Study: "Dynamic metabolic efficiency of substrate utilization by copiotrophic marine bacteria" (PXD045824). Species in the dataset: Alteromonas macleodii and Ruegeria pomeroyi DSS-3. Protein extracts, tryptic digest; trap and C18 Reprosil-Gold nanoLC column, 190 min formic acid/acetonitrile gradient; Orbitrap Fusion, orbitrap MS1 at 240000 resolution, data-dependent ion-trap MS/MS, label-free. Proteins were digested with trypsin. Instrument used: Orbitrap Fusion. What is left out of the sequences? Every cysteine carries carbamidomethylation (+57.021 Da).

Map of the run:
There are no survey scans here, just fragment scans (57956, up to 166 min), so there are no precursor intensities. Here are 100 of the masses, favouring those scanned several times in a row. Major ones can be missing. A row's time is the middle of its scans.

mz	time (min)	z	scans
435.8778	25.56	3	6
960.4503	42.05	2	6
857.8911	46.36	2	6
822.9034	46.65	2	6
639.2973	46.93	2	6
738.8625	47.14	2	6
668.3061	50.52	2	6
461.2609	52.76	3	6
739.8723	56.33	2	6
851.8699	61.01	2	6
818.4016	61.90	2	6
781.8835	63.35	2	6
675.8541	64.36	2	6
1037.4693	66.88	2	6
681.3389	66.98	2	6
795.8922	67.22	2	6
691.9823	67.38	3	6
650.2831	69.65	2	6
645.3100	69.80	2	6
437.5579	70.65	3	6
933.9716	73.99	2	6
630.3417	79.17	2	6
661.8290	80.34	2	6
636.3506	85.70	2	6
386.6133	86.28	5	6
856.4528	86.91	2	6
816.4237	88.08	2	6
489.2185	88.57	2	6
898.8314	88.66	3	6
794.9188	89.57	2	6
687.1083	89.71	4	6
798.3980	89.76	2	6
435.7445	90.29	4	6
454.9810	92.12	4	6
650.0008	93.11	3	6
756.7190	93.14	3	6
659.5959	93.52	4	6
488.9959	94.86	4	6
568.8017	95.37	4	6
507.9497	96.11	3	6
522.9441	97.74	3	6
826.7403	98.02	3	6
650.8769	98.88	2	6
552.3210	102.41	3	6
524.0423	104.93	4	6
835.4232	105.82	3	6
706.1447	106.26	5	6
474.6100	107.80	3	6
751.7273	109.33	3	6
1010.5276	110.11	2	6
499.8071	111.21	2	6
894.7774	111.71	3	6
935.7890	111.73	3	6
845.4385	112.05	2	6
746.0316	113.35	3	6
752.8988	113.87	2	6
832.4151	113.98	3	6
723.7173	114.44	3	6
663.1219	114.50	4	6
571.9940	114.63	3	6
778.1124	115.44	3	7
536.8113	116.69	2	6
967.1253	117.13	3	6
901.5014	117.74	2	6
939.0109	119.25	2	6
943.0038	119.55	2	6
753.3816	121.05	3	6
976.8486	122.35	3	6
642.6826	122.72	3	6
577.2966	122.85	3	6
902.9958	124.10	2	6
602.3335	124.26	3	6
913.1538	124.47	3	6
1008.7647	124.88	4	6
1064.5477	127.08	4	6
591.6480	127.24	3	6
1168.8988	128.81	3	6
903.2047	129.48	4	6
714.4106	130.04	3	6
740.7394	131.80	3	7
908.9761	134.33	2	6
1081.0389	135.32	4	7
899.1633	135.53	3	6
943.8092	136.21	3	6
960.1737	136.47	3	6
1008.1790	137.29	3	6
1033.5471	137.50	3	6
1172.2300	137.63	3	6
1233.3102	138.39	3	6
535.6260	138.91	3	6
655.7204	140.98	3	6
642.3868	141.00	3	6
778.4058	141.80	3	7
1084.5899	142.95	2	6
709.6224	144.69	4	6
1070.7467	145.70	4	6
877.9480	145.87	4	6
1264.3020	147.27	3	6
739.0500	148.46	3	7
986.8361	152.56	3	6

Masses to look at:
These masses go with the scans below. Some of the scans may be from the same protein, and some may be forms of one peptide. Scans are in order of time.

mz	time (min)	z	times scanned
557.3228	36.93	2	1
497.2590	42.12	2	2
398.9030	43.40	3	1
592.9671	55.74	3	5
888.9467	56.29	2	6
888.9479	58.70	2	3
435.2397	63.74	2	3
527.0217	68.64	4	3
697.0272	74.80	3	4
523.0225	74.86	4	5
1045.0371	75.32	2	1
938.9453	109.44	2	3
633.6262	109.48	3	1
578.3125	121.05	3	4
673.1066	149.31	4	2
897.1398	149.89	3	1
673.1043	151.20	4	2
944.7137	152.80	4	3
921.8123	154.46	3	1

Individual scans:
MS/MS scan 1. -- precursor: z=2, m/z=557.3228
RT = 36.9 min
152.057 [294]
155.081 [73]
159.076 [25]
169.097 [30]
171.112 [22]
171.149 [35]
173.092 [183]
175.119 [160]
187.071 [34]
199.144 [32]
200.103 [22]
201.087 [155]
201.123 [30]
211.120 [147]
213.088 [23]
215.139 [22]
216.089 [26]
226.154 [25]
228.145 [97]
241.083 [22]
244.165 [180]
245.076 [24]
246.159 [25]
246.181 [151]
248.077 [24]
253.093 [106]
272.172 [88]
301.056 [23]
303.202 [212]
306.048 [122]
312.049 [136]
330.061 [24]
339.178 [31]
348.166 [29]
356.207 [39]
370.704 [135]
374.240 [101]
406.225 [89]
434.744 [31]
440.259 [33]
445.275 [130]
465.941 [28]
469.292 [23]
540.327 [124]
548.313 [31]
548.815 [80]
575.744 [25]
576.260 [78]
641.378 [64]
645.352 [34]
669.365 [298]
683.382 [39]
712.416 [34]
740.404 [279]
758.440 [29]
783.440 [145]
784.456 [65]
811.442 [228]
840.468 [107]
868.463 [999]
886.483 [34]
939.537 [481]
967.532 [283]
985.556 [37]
Annotation:
mz,ion
173.09,internal AE-CO
200.10,internal AAG
201.09,internal AE
211.12,b2-NH3
228.15,b2
246.18,y2
303.20,y3
339.18,b3-NH3
356.21,b3
370.70,b7++
374.24,y4
406.23,b8++
445.28,y5
469.29,b4
540.33,b5
548.31,precursor-H2O++
548.82,precursor-NH3++
645.35,y7
669.37,b6
740.40,b7
758.44,y8
811.44,b8
840.47,a9
868.46,b9
939.54,a10
967.53,b10
Candidate peptides: {"ARQLAEAAGVK": "secure, 99%"}

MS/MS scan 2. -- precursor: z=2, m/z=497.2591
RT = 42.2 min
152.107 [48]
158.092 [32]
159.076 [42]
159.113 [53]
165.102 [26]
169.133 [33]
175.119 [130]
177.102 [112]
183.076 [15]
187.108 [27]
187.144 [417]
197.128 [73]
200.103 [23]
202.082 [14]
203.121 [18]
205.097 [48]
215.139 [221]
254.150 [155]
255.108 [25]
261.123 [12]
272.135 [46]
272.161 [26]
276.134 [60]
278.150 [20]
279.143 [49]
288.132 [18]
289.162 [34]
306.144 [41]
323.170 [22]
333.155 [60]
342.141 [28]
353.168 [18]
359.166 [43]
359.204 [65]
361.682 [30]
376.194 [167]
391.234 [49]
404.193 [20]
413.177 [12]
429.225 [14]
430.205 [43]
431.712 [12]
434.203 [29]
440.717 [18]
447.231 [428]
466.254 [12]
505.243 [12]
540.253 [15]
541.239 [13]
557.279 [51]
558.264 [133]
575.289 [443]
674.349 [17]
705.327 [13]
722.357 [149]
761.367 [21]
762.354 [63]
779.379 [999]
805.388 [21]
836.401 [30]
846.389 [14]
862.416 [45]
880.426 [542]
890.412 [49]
Annotation:
mz,ion
158.09,y1-NH3
159.08,internal TG
175.12,y1
177.10,internal GF-CO
187.14,a2
197.13,b2-H2O
200.10,internal QA
202.08,internal SN
205.10,internal GF
215.14,b2
254.15,b3-H2O
272.14,y2-NH3
272.16,b3
276.13,internal FQ
279.14,y5-H2O++
288.13,internal TGF-H2O
289.16,y2
306.14,internal TGF
333.16,internal GFQ
353.17,y6-NH3++
359.17,y3-NH3
361.68,y6++
376.19,y3
404.19,internal GFQA
430.21,y4-NH3
431.71,y8-H2O++
434.20,internal TGFQ
440.72,y8++
447.23,y4
557.28,y5-H2O
558.26,y5-NH3
575.29,y5
705.33,y6-NH3
722.36,y6
761.37,y7-H2O
762.35,y7-NH3
779.38,y7
862.42,y8-H2O
880.43,y8
Candidate peptides: {"ITGFQASNR": "secure, 99%"}

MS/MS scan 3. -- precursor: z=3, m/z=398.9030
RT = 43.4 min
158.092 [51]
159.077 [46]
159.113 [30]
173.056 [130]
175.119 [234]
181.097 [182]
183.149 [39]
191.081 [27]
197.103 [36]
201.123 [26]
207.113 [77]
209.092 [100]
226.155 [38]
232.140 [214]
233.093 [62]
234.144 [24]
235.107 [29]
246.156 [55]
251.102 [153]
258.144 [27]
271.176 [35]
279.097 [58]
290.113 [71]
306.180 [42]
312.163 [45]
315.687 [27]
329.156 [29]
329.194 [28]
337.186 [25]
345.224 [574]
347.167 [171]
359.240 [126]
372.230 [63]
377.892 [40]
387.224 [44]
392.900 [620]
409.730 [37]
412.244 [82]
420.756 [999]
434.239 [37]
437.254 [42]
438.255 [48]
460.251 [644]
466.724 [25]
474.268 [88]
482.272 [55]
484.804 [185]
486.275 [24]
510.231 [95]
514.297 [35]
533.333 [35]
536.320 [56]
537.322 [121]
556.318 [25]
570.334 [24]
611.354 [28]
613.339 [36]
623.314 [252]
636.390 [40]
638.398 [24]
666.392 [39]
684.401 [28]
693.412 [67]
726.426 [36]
Annotation:
mz,ion
158.09,y1-NH3
175.12,y1
209.09,b2-H2O
226.16,internal PK
246.16,y2
315.69,y5++
337.19,b3-H2O
359.24,y3
372.23,y6++
392.90,precursor-H2O+++
409.73,b7-H2O++
412.24,y7-NH3++
420.76,y7++
434.24,b4-H2O
474.27,y4
482.27,internal PLRD
484.80,y8++
533.33,y9++
613.34,y5-NH3
666.39,internal PLRDLA
726.43,y6-NH3
Candidate peptides: {"EPKPLRDLAR": "secure, 99%"}

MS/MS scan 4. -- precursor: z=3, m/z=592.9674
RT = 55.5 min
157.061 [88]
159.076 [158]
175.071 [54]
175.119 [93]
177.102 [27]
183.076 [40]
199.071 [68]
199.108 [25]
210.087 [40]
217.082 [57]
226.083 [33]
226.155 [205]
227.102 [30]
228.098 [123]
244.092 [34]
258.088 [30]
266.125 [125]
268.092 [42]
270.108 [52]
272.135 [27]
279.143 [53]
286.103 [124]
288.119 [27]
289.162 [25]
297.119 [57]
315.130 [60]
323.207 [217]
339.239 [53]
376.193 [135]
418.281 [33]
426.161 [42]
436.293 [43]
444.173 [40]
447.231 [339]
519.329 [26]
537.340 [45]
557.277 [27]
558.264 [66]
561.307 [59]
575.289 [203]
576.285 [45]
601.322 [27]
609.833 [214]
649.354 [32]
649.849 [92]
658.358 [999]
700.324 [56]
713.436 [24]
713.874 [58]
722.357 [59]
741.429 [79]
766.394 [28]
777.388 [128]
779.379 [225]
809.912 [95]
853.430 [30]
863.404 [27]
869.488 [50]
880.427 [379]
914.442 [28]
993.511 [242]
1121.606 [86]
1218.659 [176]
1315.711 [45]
Compared with scan 2, the neutral mass is about 783.38 Da heavier. Shared peaks include scan 2's y1, y2, y3, y4, y5, y6, y7 and y8.
Annotation:
mz,ion
157.06,internal SS-H2O
159.08,b2
175.07,internal SS
175.12,y1
199.07,internal SE-H2O
199.11,internal EP-CO
217.08,internal SE
226.16,internal PK
227.10,internal EP
228.10,b3-H2O
272.14,y2-NH3
279.14,y5-H2O++
289.16,y2
315.13,b4-H2O
323.21,internal PPK
339.24,internal PKI
376.19,y3
436.29,internal PPKI
444.17,b5-H2O
447.23,y4
537.34,internal PPKIT
557.28,y5-H2O
558.26,y5-NH3
561.31,y10++
575.29,y5
601.32,y11-NH3++
609.83,y11++
649.35,y12-H2O++
649.85,y12-NH3++
658.36,y12++
713.87,y13-H2O++
722.36,y6
766.39,y14++
779.38,y7
809.91,y15++
853.43,y16++
863.40,y8-NH3
880.43,y8
993.51,y9
1121.61,y10
1218.66,y11
1315.71,y12
Candidate peptides: {"ASSSEPPKITGFQASNR": "secure, 99%"}

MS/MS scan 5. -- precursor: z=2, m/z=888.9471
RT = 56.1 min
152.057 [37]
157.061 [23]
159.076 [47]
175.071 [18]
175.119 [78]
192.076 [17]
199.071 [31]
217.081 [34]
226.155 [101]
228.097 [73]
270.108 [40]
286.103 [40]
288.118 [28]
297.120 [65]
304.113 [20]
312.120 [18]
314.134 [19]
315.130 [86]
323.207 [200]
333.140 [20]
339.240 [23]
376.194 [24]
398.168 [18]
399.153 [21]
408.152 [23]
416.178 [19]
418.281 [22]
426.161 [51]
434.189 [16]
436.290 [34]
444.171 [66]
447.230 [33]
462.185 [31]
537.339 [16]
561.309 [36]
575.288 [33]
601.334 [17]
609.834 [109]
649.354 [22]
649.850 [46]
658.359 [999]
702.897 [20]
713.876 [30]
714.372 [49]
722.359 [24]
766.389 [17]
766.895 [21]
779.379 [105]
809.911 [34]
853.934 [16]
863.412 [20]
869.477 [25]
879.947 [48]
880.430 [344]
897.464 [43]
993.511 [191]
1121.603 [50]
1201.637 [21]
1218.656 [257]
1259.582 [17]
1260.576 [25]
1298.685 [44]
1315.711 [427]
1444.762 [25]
Same neutral mass as scan 4, at another charge. Recurring here: that scan's y10, y10++, y11, y11++, y12, y12++, y14++ and y15++.
Annotation:
mz,ion
157.06,internal SS-H2O
159.08,b2
175.07,internal SS
175.12,y1
199.07,internal SE-H2O
217.08,internal SE
226.16,internal PK
228.10,b3-H2O
286.10,internal SSE-H2O
304.11,internal SSE
314.13,internal SEP
315.13,b4-H2O
323.21,internal PPK
333.14,b4
339.24,internal PKI
376.19,y3
434.19,a5
436.29,internal PPKI
444.17,b5-H2O
447.23,y4
462.19,b5
537.34,internal PPKIT
561.31,y10++
575.29,y5
609.83,y11++
649.35,y12-H2O++
649.85,y12-NH3++
658.36,y12++
713.88,y13-H2O++
714.37,y13-NH3++
722.36,y6
766.39,y14++
766.90,y14++ iso1
779.38,y7
809.91,y15++
869.48,a9
879.95,precursor-H2O++
880.43,y8
897.46,b9
993.51,y9
1121.60,y10
1201.64,y11-NH3
1218.66,y11
1298.69,y12-NH3
1315.71,y12
1444.76,y13
Candidate peptides: {"ASSSEPPKITGFQASNR": "secure, 99%"}

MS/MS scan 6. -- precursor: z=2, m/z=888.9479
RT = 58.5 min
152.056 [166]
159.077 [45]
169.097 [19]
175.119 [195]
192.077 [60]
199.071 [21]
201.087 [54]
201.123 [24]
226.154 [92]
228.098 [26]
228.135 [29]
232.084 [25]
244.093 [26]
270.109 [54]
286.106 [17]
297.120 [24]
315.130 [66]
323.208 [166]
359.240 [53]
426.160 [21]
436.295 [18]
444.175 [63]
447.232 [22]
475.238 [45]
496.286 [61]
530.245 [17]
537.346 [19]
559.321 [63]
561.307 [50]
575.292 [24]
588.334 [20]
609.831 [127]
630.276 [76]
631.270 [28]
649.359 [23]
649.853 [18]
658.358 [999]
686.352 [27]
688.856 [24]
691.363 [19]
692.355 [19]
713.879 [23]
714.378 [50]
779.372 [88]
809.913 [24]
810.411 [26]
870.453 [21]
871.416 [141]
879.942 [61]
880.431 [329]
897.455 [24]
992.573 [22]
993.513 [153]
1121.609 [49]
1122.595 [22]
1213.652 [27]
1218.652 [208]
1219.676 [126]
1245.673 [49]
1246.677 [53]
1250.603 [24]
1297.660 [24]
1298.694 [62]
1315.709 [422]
The same neutral mass as scan 4, at another charge, but 3 min later. Shared peaks include scan 4's y9, y10, y10++, y11, y11++, y12, y12++ and y15++.
Annotation:
mz,ion
159.08,b2
175.12,y1
226.15,internal PK
228.10,b3-H2O
315.13,b4-H2O
323.21,internal PPK
436.30,internal PPKI
444.18,b5-H2O
447.23,y4
561.31,y10++
575.29,y5
609.83,y11++
649.36,y12-H2O++
649.85,y12-NH3++
658.36,y12++
692.36,b14-H2O++
713.88,y13-H2O++
714.38,y13-NH3++
779.37,y7
809.91,y15++
810.41,y15++ iso1
879.94,precursor-H2O++
880.43,y8
897.46,b9
993.51,y9
1121.61,y10
1218.65,y11
1298.69,y12-NH3
1315.71,y12
Candidate peptides: {"ASSSEPPKITGFQASNR": "secure, 99%"}

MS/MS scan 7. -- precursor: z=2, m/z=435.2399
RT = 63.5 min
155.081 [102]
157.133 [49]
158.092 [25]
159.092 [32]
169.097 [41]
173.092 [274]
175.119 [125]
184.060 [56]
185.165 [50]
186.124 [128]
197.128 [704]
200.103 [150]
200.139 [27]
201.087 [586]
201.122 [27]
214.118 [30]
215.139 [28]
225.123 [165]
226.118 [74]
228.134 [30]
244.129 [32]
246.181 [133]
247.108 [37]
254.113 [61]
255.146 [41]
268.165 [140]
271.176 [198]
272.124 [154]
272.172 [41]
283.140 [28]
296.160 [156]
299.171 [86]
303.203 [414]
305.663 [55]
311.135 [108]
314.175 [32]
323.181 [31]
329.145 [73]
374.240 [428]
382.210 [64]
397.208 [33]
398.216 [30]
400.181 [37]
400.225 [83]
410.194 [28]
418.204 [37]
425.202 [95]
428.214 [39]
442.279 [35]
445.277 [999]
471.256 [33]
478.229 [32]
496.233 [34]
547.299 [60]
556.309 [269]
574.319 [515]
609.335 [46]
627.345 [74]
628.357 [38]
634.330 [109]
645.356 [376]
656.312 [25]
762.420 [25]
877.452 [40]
Compared with scan 1, the neutral mass is about 244.17 Da lighter. Shared peaks include that scan's y2, y3, y4, y5 and y7. Moved by the same mass: that scan's b4 to 225.12 (b2 here), b5 to 296.16 (b3 here), b6 to 425.20 (b4 here).
Annotation:
mz,ion
173.09,internal AE-CO
197.13,a2
200.10,internal AAG
201.09,internal AE
225.12,b2
228.13,internal AGV
246.18,y2
254.11,internal AEA-H2O
268.17,a3
272.12,internal AEA
296.16,b3
299.17,internal AAGV
303.20,y3
314.18,y7-H2O++
323.18,y7++
329.15,internal EAAG
374.24,y4
397.21,a4
425.20,b4
445.28,y5
478.23,b5-H2O
556.31,y6-H2O
574.32,y6
627.35,y7-H2O
645.36,y7
Candidate peptides: {"(pyro)-QLAEAAGVK": "secure, 99%"}
Likely interfering peptide: NVVLDKSFGAPR (3+), giving y1 175.12, b2 214.12, y2 272.17, y5 547.30, y6 634.33, y7 762.42, y8 877.45

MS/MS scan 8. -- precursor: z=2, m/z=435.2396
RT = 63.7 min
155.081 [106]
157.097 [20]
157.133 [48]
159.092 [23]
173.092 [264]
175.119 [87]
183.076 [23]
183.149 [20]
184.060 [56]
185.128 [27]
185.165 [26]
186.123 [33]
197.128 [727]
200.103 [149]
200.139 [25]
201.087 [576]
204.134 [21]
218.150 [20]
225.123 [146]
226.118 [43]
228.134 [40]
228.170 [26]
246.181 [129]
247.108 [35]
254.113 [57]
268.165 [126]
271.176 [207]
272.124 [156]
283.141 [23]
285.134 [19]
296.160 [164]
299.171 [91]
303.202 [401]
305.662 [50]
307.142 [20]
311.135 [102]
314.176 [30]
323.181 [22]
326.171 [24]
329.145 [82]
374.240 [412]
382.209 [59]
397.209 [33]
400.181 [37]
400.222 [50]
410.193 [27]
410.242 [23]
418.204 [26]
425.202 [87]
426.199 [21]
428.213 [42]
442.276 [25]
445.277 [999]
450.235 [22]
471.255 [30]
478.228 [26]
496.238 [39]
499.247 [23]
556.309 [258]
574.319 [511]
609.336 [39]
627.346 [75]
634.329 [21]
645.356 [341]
The same precursor as scan 7 and at about the same time. Recurring here: scan 7's b4, y2, y3, y4, y5, y6, y7 and y7++.
Annotation:
mz,ion
157.10,internal GV
157.13,internal LA-CO
173.09,internal AE-CO
183.08,internal AE-H2O
185.13,internal LA
197.13,a2
200.10,internal AAG
201.09,internal AE
225.12,b2
228.13,internal AGV
228.17,y2-H2O
246.18,y2
254.11,internal AEA-H2O
268.17,a3
272.12,internal AEA
296.16,b3
299.17,internal AAGV
303.20,y3
314.18,y7-H2O++
323.18,y7++
329.15,internal EAAG
374.24,y4
397.21,a4
425.20,b4
445.28,y5
478.23,b5-H2O
496.24,b5
556.31,y6-H2O
574.32,y6
627.35,y7-H2O
645.36,y7
Candidate peptides: {"(pyro)-QLAEAAGVK": "secure, 99%"}

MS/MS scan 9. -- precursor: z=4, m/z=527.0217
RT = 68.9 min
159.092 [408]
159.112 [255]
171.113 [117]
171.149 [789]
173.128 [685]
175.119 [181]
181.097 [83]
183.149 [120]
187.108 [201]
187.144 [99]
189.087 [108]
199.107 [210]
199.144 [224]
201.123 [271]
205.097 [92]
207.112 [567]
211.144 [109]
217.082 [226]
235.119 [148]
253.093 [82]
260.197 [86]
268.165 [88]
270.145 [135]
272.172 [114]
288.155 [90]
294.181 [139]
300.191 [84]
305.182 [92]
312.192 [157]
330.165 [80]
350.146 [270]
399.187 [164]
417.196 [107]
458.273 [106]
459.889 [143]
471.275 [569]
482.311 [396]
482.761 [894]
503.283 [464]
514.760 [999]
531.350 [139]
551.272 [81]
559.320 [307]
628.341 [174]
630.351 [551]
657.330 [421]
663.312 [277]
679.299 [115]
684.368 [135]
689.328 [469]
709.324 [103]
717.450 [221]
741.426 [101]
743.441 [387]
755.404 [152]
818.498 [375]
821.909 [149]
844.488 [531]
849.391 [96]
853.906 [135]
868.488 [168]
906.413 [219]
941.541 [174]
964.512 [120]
Annotation:
mz,ion
171.15,a2
175.12,y1
199.14,b2
268.17,b3-H2O
459.89,y11+++
482.76,y8-CH4SO++
514.76,y8++
657.33,y11-CH4SO++
689.33,y11++
821.91,y14-CH4SO++
853.91,y14++
964.51,y8-CH4SO
Candidate peptides: {"VVSISELPHDPQPRPM(ox)MR": "uncertain, 50%", "VVSISELPHDPQPRPMM(ox)R": "uncertain, 40%"}
Localization is not certain.
Likely interfering peptide: IPTIATSVPR (2+), giving b2 211.14, y2 272.17, b3 312.19, y4 458.27, y5 559.32, y7 743.44, y8 844.49, y9 941.54

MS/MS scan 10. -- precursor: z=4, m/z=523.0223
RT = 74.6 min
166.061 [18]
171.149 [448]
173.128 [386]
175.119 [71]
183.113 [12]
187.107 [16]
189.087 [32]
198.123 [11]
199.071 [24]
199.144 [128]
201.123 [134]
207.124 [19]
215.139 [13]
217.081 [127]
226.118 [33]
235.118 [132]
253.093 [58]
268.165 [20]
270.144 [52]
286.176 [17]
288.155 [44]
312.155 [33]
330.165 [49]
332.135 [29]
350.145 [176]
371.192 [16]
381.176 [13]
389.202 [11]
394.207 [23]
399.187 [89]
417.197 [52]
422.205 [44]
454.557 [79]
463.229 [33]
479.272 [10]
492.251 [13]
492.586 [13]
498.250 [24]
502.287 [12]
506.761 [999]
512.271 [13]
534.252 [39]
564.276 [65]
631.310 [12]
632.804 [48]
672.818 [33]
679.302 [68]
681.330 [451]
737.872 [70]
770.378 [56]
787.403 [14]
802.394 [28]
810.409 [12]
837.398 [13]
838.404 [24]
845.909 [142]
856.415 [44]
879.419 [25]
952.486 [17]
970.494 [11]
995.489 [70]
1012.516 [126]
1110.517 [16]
Annotation:
mz,ion
171.15,a2
173.13,internal SI-CO
175.12,y1
183.11,internal SI-H2O
187.11,internal VS
189.09,internal SE-CO
198.12,internal PQ-CO
199.07,internal SE-H2O
199.14,b2
201.12,internal SI
207.12,internal PH-CO
217.08,internal SE
226.12,internal PQ
235.12,internal PH
253.09,internal HD
268.17,b3-H2O
270.14,internal SIS-H2O
286.18,b3
288.16,internal SIS
312.16,internal ISE-H2O
330.17,internal ISE
350.15,internal PHD
394.21,y6++
417.20,internal SISE
422.21,y10+++
454.56,y11+++
463.23,internal LPHD
479.27,internal PQPR
492.25,y12+++
492.59,y12+++ iso1
498.25,y8-NH3++
506.76,y8++
534.25,y4
564.28,y9++
632.80,y10++
672.82,y11-NH3++
681.33,y11++
737.87,y12++
770.38,y6-NH3
787.40,y6
802.39,y13++
837.40,y14-NH3++
845.91,y14++
1012.52,y8
1110.52,y9-NH3
Candidate peptides: {"VVSISELPHDPQPRPMMR": "secure, 99%"}

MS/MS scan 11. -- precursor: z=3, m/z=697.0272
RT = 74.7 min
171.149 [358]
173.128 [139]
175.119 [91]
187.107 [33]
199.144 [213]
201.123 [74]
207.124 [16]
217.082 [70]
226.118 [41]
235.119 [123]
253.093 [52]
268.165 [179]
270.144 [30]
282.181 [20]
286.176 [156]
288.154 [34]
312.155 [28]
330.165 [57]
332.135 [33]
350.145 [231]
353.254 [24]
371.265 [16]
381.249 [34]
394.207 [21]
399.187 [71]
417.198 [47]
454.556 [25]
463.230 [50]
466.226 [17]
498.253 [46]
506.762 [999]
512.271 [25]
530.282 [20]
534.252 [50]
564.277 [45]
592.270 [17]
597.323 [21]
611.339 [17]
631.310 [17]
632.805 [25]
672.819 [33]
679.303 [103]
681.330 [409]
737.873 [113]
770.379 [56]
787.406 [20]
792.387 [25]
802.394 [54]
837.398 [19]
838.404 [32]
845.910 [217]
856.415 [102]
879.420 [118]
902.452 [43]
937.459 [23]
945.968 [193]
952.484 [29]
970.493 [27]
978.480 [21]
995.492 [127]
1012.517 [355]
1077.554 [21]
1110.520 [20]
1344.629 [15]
Same neutral mass as scan 10, at another charge and at about the same time. The peaks in common include that scan's y8, y8++, y9++, y10++, y11++, y12++, y13++ and y14++.
Annotation:
mz,ion
171.15,a2
173.13,internal SI-CO
175.12,y1
187.11,internal VS
199.14,b2
201.12,internal SI
207.12,internal PH-CO
217.08,internal SE
226.12,internal PQ
235.12,internal PH
253.09,internal HD
268.17,b3-H2O
270.14,internal SIS-H2O
286.18,b3
288.15,internal SIS
312.16,internal ISE-H2O
330.17,internal ISE
350.15,internal PHD
381.25,b4-H2O
394.21,y6++
417.20,internal SISE
463.23,internal LPHD
498.25,y8-NH3++
506.76,y8++
530.28,b10-H2O++
534.25,y4
564.28,y9++
597.32,b6-H2O
632.81,y10++
672.82,y11-NH3++
681.33,y11++
737.87,y12++
770.38,y6-NH3
787.41,y6
802.39,y13++
837.40,y14-NH3++
845.91,y14++
902.45,y15++
937.46,y16-NH3++
945.97,y16++
1012.52,y8
1077.55,b10
1110.52,y9-NH3
1344.63,y11-NH3
Candidate peptides: {"VVSISELPHDPQPRPMMR": "secure, 99%"}

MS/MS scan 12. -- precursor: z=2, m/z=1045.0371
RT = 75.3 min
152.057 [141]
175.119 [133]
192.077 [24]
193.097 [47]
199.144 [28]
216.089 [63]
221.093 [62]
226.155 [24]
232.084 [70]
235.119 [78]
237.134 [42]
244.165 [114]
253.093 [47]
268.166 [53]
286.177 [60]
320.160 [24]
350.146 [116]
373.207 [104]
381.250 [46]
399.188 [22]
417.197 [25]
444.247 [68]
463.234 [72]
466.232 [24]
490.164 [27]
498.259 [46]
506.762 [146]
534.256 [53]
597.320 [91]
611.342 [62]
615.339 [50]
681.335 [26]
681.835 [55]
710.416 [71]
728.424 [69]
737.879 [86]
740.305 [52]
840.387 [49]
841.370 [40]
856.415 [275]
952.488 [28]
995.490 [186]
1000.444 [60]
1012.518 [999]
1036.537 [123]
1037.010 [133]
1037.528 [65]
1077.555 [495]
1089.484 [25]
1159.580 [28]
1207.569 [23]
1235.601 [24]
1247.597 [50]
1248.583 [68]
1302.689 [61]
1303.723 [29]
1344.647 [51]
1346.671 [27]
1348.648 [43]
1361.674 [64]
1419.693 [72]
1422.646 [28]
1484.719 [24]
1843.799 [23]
Same neutral mass as scan 11, in a different charge state. Recurring here: scan 11's b2, b3, b10, y1, y4, y8, y11++ and y12++.
Annotation:
mz,ion
175.12,y1
199.14,b2
235.12,internal PH
253.09,internal HD
268.17,b3-H2O
286.18,b3
350.15,internal PHD
381.25,b4-H2O
417.20,internal SISE
463.23,internal LPHD
534.26,y4
597.32,b6-H2O
615.34,b6
681.34,y11++
710.42,b7-H2O
728.42,b7
737.88,y12++
995.49,y17++
1012.52,y8
1036.54,precursor-NH3++
1077.56,b10
1247.60,y10-NH3
1302.69,b12
1344.65,y11-NH3
1361.67,y11
Candidate peptides: {"VVSISELPHDPQPRPMMR": "secure, 99%"}

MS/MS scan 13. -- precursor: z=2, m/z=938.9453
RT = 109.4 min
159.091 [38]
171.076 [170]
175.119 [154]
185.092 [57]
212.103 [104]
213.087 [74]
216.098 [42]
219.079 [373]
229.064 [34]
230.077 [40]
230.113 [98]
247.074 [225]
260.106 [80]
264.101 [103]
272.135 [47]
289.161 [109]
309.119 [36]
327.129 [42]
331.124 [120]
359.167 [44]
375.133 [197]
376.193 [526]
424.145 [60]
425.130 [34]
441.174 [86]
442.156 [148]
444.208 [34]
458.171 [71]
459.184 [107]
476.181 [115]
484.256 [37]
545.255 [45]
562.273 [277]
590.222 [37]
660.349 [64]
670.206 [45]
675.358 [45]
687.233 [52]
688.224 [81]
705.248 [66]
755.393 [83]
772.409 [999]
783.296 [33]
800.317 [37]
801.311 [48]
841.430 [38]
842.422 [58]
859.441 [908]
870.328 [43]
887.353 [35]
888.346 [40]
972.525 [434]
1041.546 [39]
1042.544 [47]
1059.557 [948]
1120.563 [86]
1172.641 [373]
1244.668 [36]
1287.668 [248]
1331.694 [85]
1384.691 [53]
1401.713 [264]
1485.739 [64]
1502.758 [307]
Annotation:
mz,ion
159.09,immonium W
175.12,y1
185.09,internal SP
212.10,internal QT-H2O
216.10,internal TN
219.08,a2
229.06,b2-H2O
230.08,internal ND
230.11,internal QT
247.07,b2
260.11,internal MQ
272.14,y2-NH3
289.16,y2
331.12,internal TND
359.17,y3-NH3
375.13,b3
376.19,y3
444.21,internal TNDL
458.17,b4-H2O
459.18,internal QTND
476.18,b4
484.26,internal SPLW
562.27,y4
590.22,b5
675.36,y5
687.23,b6-H2O
688.22,b6-NH3
705.25,b6
772.41,y6
800.32,b7-H2O
801.31,b7-NH3
841.43,y7-H2O
842.42,y7-NH3
859.44,y7
887.35,b8-H2O
888.35,b8-NH3
972.53,y8
1041.55,y9-H2O
1042.54,y9-H2O iso1
1059.56,y9
1172.64,y10
1287.67,y11
1384.69,y12-NH3
1401.71,y12
1485.74,y13-NH3
1502.76,y13
Candidate peptides: {"DMQTNDLSLSPLWSNR": "secure, 99%"}

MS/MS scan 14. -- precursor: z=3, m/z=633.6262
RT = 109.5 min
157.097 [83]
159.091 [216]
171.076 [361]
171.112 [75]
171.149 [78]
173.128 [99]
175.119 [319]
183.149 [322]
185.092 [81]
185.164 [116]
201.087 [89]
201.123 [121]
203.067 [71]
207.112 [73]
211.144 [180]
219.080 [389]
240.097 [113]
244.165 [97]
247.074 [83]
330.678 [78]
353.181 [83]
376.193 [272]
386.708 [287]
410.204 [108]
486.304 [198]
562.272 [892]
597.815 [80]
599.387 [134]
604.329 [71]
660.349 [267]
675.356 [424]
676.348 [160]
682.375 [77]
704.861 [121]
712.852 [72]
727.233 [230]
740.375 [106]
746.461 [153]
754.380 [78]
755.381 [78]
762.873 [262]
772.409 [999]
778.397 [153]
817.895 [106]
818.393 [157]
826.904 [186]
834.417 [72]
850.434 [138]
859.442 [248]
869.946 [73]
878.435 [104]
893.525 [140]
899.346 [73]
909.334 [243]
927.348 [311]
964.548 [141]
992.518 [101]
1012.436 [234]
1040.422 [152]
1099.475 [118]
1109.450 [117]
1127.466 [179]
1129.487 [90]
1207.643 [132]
Compared with scan 13, this peptide measures about 21.98 Da heavier. Recurring here: that scan's b2, y1, y3, y4, y5, y6 and y7. Moved by the same mass: that scan's b6 to 727.23.
Annotation:
mz,ion
157.10,internal SP-CO
159.09,immonium W
173.13,internal LS-CO
175.12,y1
183.15,internal PL-CO
185.09,internal SP
201.12,internal LS
211.14,internal PL
219.08,a2
247.07,b2
376.19,y3
386.71,y6++
562.27,y4
675.36,y5
727.23,b6
755.38,y6-NH3
762.87,y13++
772.41,y6
817.90,y14-H2O++
818.39,y14-NH3++
826.90,y14++
859.44,y7
899.35,a8
909.33,b8-H2O
927.35,b8
1012.44,a9
1040.42,b9
1099.48,a10
1109.45,b10-H2O
1127.47,b10
Candidate peptides: {"DMQTNDLSLSPLWSNR plus a sodium ion in place of a proton (+21.982 Da), site not determined": "probable, 90%"}

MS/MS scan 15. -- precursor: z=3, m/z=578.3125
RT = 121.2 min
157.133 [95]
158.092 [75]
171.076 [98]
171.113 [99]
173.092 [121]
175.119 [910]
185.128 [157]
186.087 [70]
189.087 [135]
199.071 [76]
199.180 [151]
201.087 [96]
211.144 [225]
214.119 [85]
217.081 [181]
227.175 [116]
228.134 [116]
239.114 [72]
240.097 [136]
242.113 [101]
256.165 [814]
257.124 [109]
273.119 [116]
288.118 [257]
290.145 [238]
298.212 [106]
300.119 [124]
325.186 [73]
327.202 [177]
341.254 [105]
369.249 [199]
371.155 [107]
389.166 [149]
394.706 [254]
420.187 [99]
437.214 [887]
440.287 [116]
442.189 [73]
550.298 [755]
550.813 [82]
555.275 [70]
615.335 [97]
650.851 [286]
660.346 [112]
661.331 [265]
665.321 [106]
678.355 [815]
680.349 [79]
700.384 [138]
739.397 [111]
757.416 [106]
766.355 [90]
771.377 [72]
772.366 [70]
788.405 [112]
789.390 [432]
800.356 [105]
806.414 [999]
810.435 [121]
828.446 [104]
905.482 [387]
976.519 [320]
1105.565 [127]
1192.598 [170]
Annotation:
mz,ion
157.13,internal AL-CO
158.09,y1-NH3
171.08,internal TS-H2O
171.11,internal AV
173.09,internal AT
175.12,y1
185.13,internal AL
189.09,internal TS
199.07,internal SE-H2O
199.18,internal LL-CO
201.09,internal EA
217.08,internal SE
227.18,internal LL
228.13,internal VQ
256.17,b3
257.12,internal QQ
273.12,y2-NH3
288.12,internal SEA
290.15,y2
298.21,internal ALL
341.25,a4
369.25,b4
389.17,internal ATSE
394.71,y6-H2O++
420.19,y3-NH3
437.21,y3
440.29,b5
550.30,y4
660.35,y5-H2O
661.33,y5-NH3
678.36,y5
788.41,y6-H2O
789.39,y6-NH3
806.41,y6
810.44,b9-H2O
828.45,b9
905.48,y7
976.52,y8
1105.57,y9
1192.60,y10
Candidate peptides: {"AALLATSEAVQQIFDR": "secure, 99%"}

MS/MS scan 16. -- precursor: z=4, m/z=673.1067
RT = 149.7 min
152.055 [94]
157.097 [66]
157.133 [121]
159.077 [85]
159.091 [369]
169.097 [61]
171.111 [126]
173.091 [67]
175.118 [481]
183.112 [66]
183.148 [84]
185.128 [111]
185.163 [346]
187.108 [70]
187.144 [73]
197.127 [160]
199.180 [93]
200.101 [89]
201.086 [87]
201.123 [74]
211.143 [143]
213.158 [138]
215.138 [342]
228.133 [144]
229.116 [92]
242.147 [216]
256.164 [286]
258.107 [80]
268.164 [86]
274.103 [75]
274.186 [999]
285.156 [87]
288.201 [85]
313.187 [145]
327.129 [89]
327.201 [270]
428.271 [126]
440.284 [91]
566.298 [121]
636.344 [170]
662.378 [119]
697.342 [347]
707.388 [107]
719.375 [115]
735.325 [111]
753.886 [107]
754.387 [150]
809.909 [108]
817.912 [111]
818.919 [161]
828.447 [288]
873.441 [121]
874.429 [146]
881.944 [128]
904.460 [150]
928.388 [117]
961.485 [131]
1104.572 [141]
Relative to scan 15, the neutral mass is about 956.48 Da heavier. The peaks in common include that scan's b3, b5, b9 and y1.
Annotation:
mz,ion
175.12,y1
256.16,b3
274.19,y2
440.28,b5
566.30,y10++
697.34,y12++
753.89,y13++
754.39,y13++ iso1
817.91,y14++
828.45,b9
881.94,y15++
Candidate peptides: {"AALLATSEAVQQIFDRLGEMGVDVR": "probable, 90%"}

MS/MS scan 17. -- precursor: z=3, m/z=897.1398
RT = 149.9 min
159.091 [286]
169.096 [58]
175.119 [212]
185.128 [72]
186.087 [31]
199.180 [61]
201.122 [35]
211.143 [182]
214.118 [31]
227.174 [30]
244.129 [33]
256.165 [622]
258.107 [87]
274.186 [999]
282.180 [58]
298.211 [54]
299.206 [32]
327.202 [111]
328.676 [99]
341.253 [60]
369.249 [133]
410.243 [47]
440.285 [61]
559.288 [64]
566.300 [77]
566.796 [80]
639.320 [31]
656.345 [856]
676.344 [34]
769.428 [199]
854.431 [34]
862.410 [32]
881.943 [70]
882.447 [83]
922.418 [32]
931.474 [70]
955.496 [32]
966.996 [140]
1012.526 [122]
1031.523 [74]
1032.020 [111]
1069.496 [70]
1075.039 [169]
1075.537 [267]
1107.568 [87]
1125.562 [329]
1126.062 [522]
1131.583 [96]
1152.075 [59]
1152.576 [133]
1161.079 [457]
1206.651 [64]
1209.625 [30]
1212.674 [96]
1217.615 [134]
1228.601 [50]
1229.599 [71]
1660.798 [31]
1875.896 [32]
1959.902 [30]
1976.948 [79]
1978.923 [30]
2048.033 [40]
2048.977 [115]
Same neutral mass as scan 16, at another charge and at about the same time. The peaks in common include that scan's b3, b5, y1, y2, y10++ and y15++.
Annotation:
mz,ion
175.12,y1
185.13,internal AL
199.18,internal LL-CO
227.17,internal LL
256.17,b3
274.19,y2
298.21,internal ALL
341.25,a4
369.25,b4
440.29,b5
566.30,y10++
566.80,y10++ iso1
676.34,y6
862.41,y8
881.94,y15++
882.45,y15++ iso1
931.47,y16++
967.00,y17++
1031.52,y18++
1032.02,y18++ iso1
1075.04,y19++
1075.54,y19++ iso1
1125.56,y20++
1126.06,y20++ iso1
1131.58,y10
1152.08,y21-H2O++
1152.58,y21-NH3++
1161.08,y21++
1217.62,y22++
1228.60,y11-H2O
1229.60,y11-NH3
Candidate peptides: {"AALLATSEAVQQIFDRLGEMGVDVR": "secure, 99%"}

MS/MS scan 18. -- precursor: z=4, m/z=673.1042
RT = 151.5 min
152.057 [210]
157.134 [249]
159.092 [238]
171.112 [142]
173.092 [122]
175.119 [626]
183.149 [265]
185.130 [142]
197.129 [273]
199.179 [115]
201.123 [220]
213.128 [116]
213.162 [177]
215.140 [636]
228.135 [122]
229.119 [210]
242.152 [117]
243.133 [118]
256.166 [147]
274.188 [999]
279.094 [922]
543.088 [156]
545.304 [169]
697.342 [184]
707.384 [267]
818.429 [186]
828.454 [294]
Same neutral mass as scan 17, in a different charge state, but 2 min later. The peaks in common include scan 17's b3, y1 and y2.
Annotation:
mz,ion
175.12,y1
256.17,b3
274.19,y2
545.30,y5
697.34,y12++
828.45,b9
Candidate peptides: {"AALLATSEAVQQIFDRLGEMGVDVR": "probable, 90%"}

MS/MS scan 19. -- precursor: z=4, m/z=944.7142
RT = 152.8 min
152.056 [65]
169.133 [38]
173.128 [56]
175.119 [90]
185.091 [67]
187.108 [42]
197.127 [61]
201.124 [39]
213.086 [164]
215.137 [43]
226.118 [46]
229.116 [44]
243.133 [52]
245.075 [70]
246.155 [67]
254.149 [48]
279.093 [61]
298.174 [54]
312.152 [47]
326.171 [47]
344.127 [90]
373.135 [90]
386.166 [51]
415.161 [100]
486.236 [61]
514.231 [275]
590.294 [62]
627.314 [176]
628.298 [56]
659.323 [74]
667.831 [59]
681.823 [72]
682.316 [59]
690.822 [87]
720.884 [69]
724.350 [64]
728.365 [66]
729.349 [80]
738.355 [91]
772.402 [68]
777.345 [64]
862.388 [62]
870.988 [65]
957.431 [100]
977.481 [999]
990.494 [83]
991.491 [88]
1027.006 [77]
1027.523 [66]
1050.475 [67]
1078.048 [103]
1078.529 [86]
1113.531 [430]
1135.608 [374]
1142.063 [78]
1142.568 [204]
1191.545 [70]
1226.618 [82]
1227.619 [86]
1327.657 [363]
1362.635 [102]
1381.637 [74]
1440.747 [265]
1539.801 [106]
Annotation:
mz,ion
169.13,internal VP-CO
173.13,internal TV-CO
175.12,y1
185.09,internal PD-CO
197.13,internal VP
201.12,internal TV
213.09,internal PD
215.14,internal IT
226.12,internal QP
243.13,internal IE
245.08,b2
246.16,y2
298.17,internal TVP
344.13,internal PDM
373.14,b3
415.16,internal PDMA
486.24,y4-NH3
514.23,internal PDMAV
590.29,y5
627.31,internal PDMAVI
681.82,b14-H2O++
682.32,b14-NH3++
690.82,b14++
720.88,y13++
738.36,b15-H2O++
777.35,b7
957.43,y8
977.48,b9
1027.01,y19++
1078.53,b10
1113.53,y10
1142.06,y21++
1142.57,y21++ iso1
1226.62,y11
1227.62,y11 iso1
1327.66,y12
1362.64,b14-H2O
1440.75,y13
1539.80,y14
Candidate peptides: {"DEQPGHITVTGSGTIETVPDMAVITLGVTHESQEAR": "probable, 90%"}

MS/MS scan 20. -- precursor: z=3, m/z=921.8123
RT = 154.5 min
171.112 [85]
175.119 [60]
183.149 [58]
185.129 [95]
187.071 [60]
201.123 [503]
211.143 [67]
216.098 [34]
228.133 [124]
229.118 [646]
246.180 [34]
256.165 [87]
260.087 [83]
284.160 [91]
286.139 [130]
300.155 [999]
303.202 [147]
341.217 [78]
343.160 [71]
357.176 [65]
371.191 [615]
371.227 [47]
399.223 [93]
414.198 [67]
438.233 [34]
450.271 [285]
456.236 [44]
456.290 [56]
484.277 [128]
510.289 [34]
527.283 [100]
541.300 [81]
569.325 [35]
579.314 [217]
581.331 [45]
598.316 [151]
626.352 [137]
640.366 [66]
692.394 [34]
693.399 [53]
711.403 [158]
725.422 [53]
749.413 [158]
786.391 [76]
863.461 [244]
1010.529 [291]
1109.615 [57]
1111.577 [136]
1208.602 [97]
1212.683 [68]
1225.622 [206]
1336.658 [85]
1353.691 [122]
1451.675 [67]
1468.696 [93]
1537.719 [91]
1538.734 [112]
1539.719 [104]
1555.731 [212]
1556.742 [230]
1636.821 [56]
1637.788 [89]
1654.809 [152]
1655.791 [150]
Annotation:
mz,ion
171.11,internal LG
185.13,internal LA
187.07,internal DA
201.12,a2
216.10,internal NT
228.13,internal LGG
229.12,b2
246.18,y2
256.17,internal LAA
260.09,internal SDG
286.14,internal DAV
300.16,b3
303.20,y3
341.22,internal LGGI
371.19,b4
399.22,internal GILD
414.20,internal NGLE
450.27,y4
484.28,b5
541.30,b6
579.31,y5
598.32,b7
692.39,y6
693.40,b8-H2O
711.40,b8
749.41,y7
863.46,y8
1010.53,y9
1109.62,b12
1111.58,y10
1208.60,y11-NH3
1225.62,y11
1336.66,y13-NH3
1353.69,y13
1451.68,y14-NH3
1468.70,y14
1537.72,y15-H2O
1538.73,y15-NH3
1555.73,y15
1556.74,y15 iso1
1637.79,y16-NH3
1654.81,y16
Candidate peptides: {"DLAALGGILDAVVSDGANTFNGLEFGVK": "secure, 99%"}

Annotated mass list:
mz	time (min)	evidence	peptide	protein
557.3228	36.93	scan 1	ARQLAEAAGVK	omp28
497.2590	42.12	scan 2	ITGFQASNR	omp28
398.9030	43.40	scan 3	EPKPLRDLAR	omp28
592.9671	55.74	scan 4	ASSSEPPKITGFQASNR	omp28
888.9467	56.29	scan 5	ASSSEPPKITGFQASNR	omp28
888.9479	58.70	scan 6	ASSSEPPKITGFQASNR	omp28
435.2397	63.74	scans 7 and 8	(pyro)-QLAEAAGVK	omp28
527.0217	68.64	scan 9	VVSISELPHDPQPRPM(ox)MR (site uncertain)	omp28
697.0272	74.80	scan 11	VVSISELPHDPQPRPMMR	omp28
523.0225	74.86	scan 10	VVSISELPHDPQPRPMMR	omp28
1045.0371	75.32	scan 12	VVSISELPHDPQPRPMMR	omp28
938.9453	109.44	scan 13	DMQTNDLSLSPLWSNR	omp28
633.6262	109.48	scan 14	DMQTNDLSLSPLWSNR + a sodium ion in place of a proton (+21.982 Da) (site open)	omp28
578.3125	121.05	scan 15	AALLATSEAVQQIFDR	omp28
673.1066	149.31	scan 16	AALLATSEAVQQIFDRLGEMGVDVR	omp28
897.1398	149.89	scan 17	AALLATSEAVQQIFDRLGEMGVDVR	omp28
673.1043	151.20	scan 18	AALLATSEAVQQIFDRLGEMGVDVR	omp28
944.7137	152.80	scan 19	DEQPGHITVTGSGTIETVPDMAVITLGVTHESQEAR	omp28
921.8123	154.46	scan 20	DLAALGGILDAVVSDGANTFNGLEFGVK	omp28

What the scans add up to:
- Scans 1, 2, 3, 4, 5, 6, 7, 8, 9, 10, 11, 12, 13, 14, 15, 16, 17, 18, 19 and 20: 11 peptides of Outer membrane protein, 28Kda (omp28, Q5LTI5). These scans cover residues 22-115, 122-159, 170-180 and 184-201 of its 232 residues.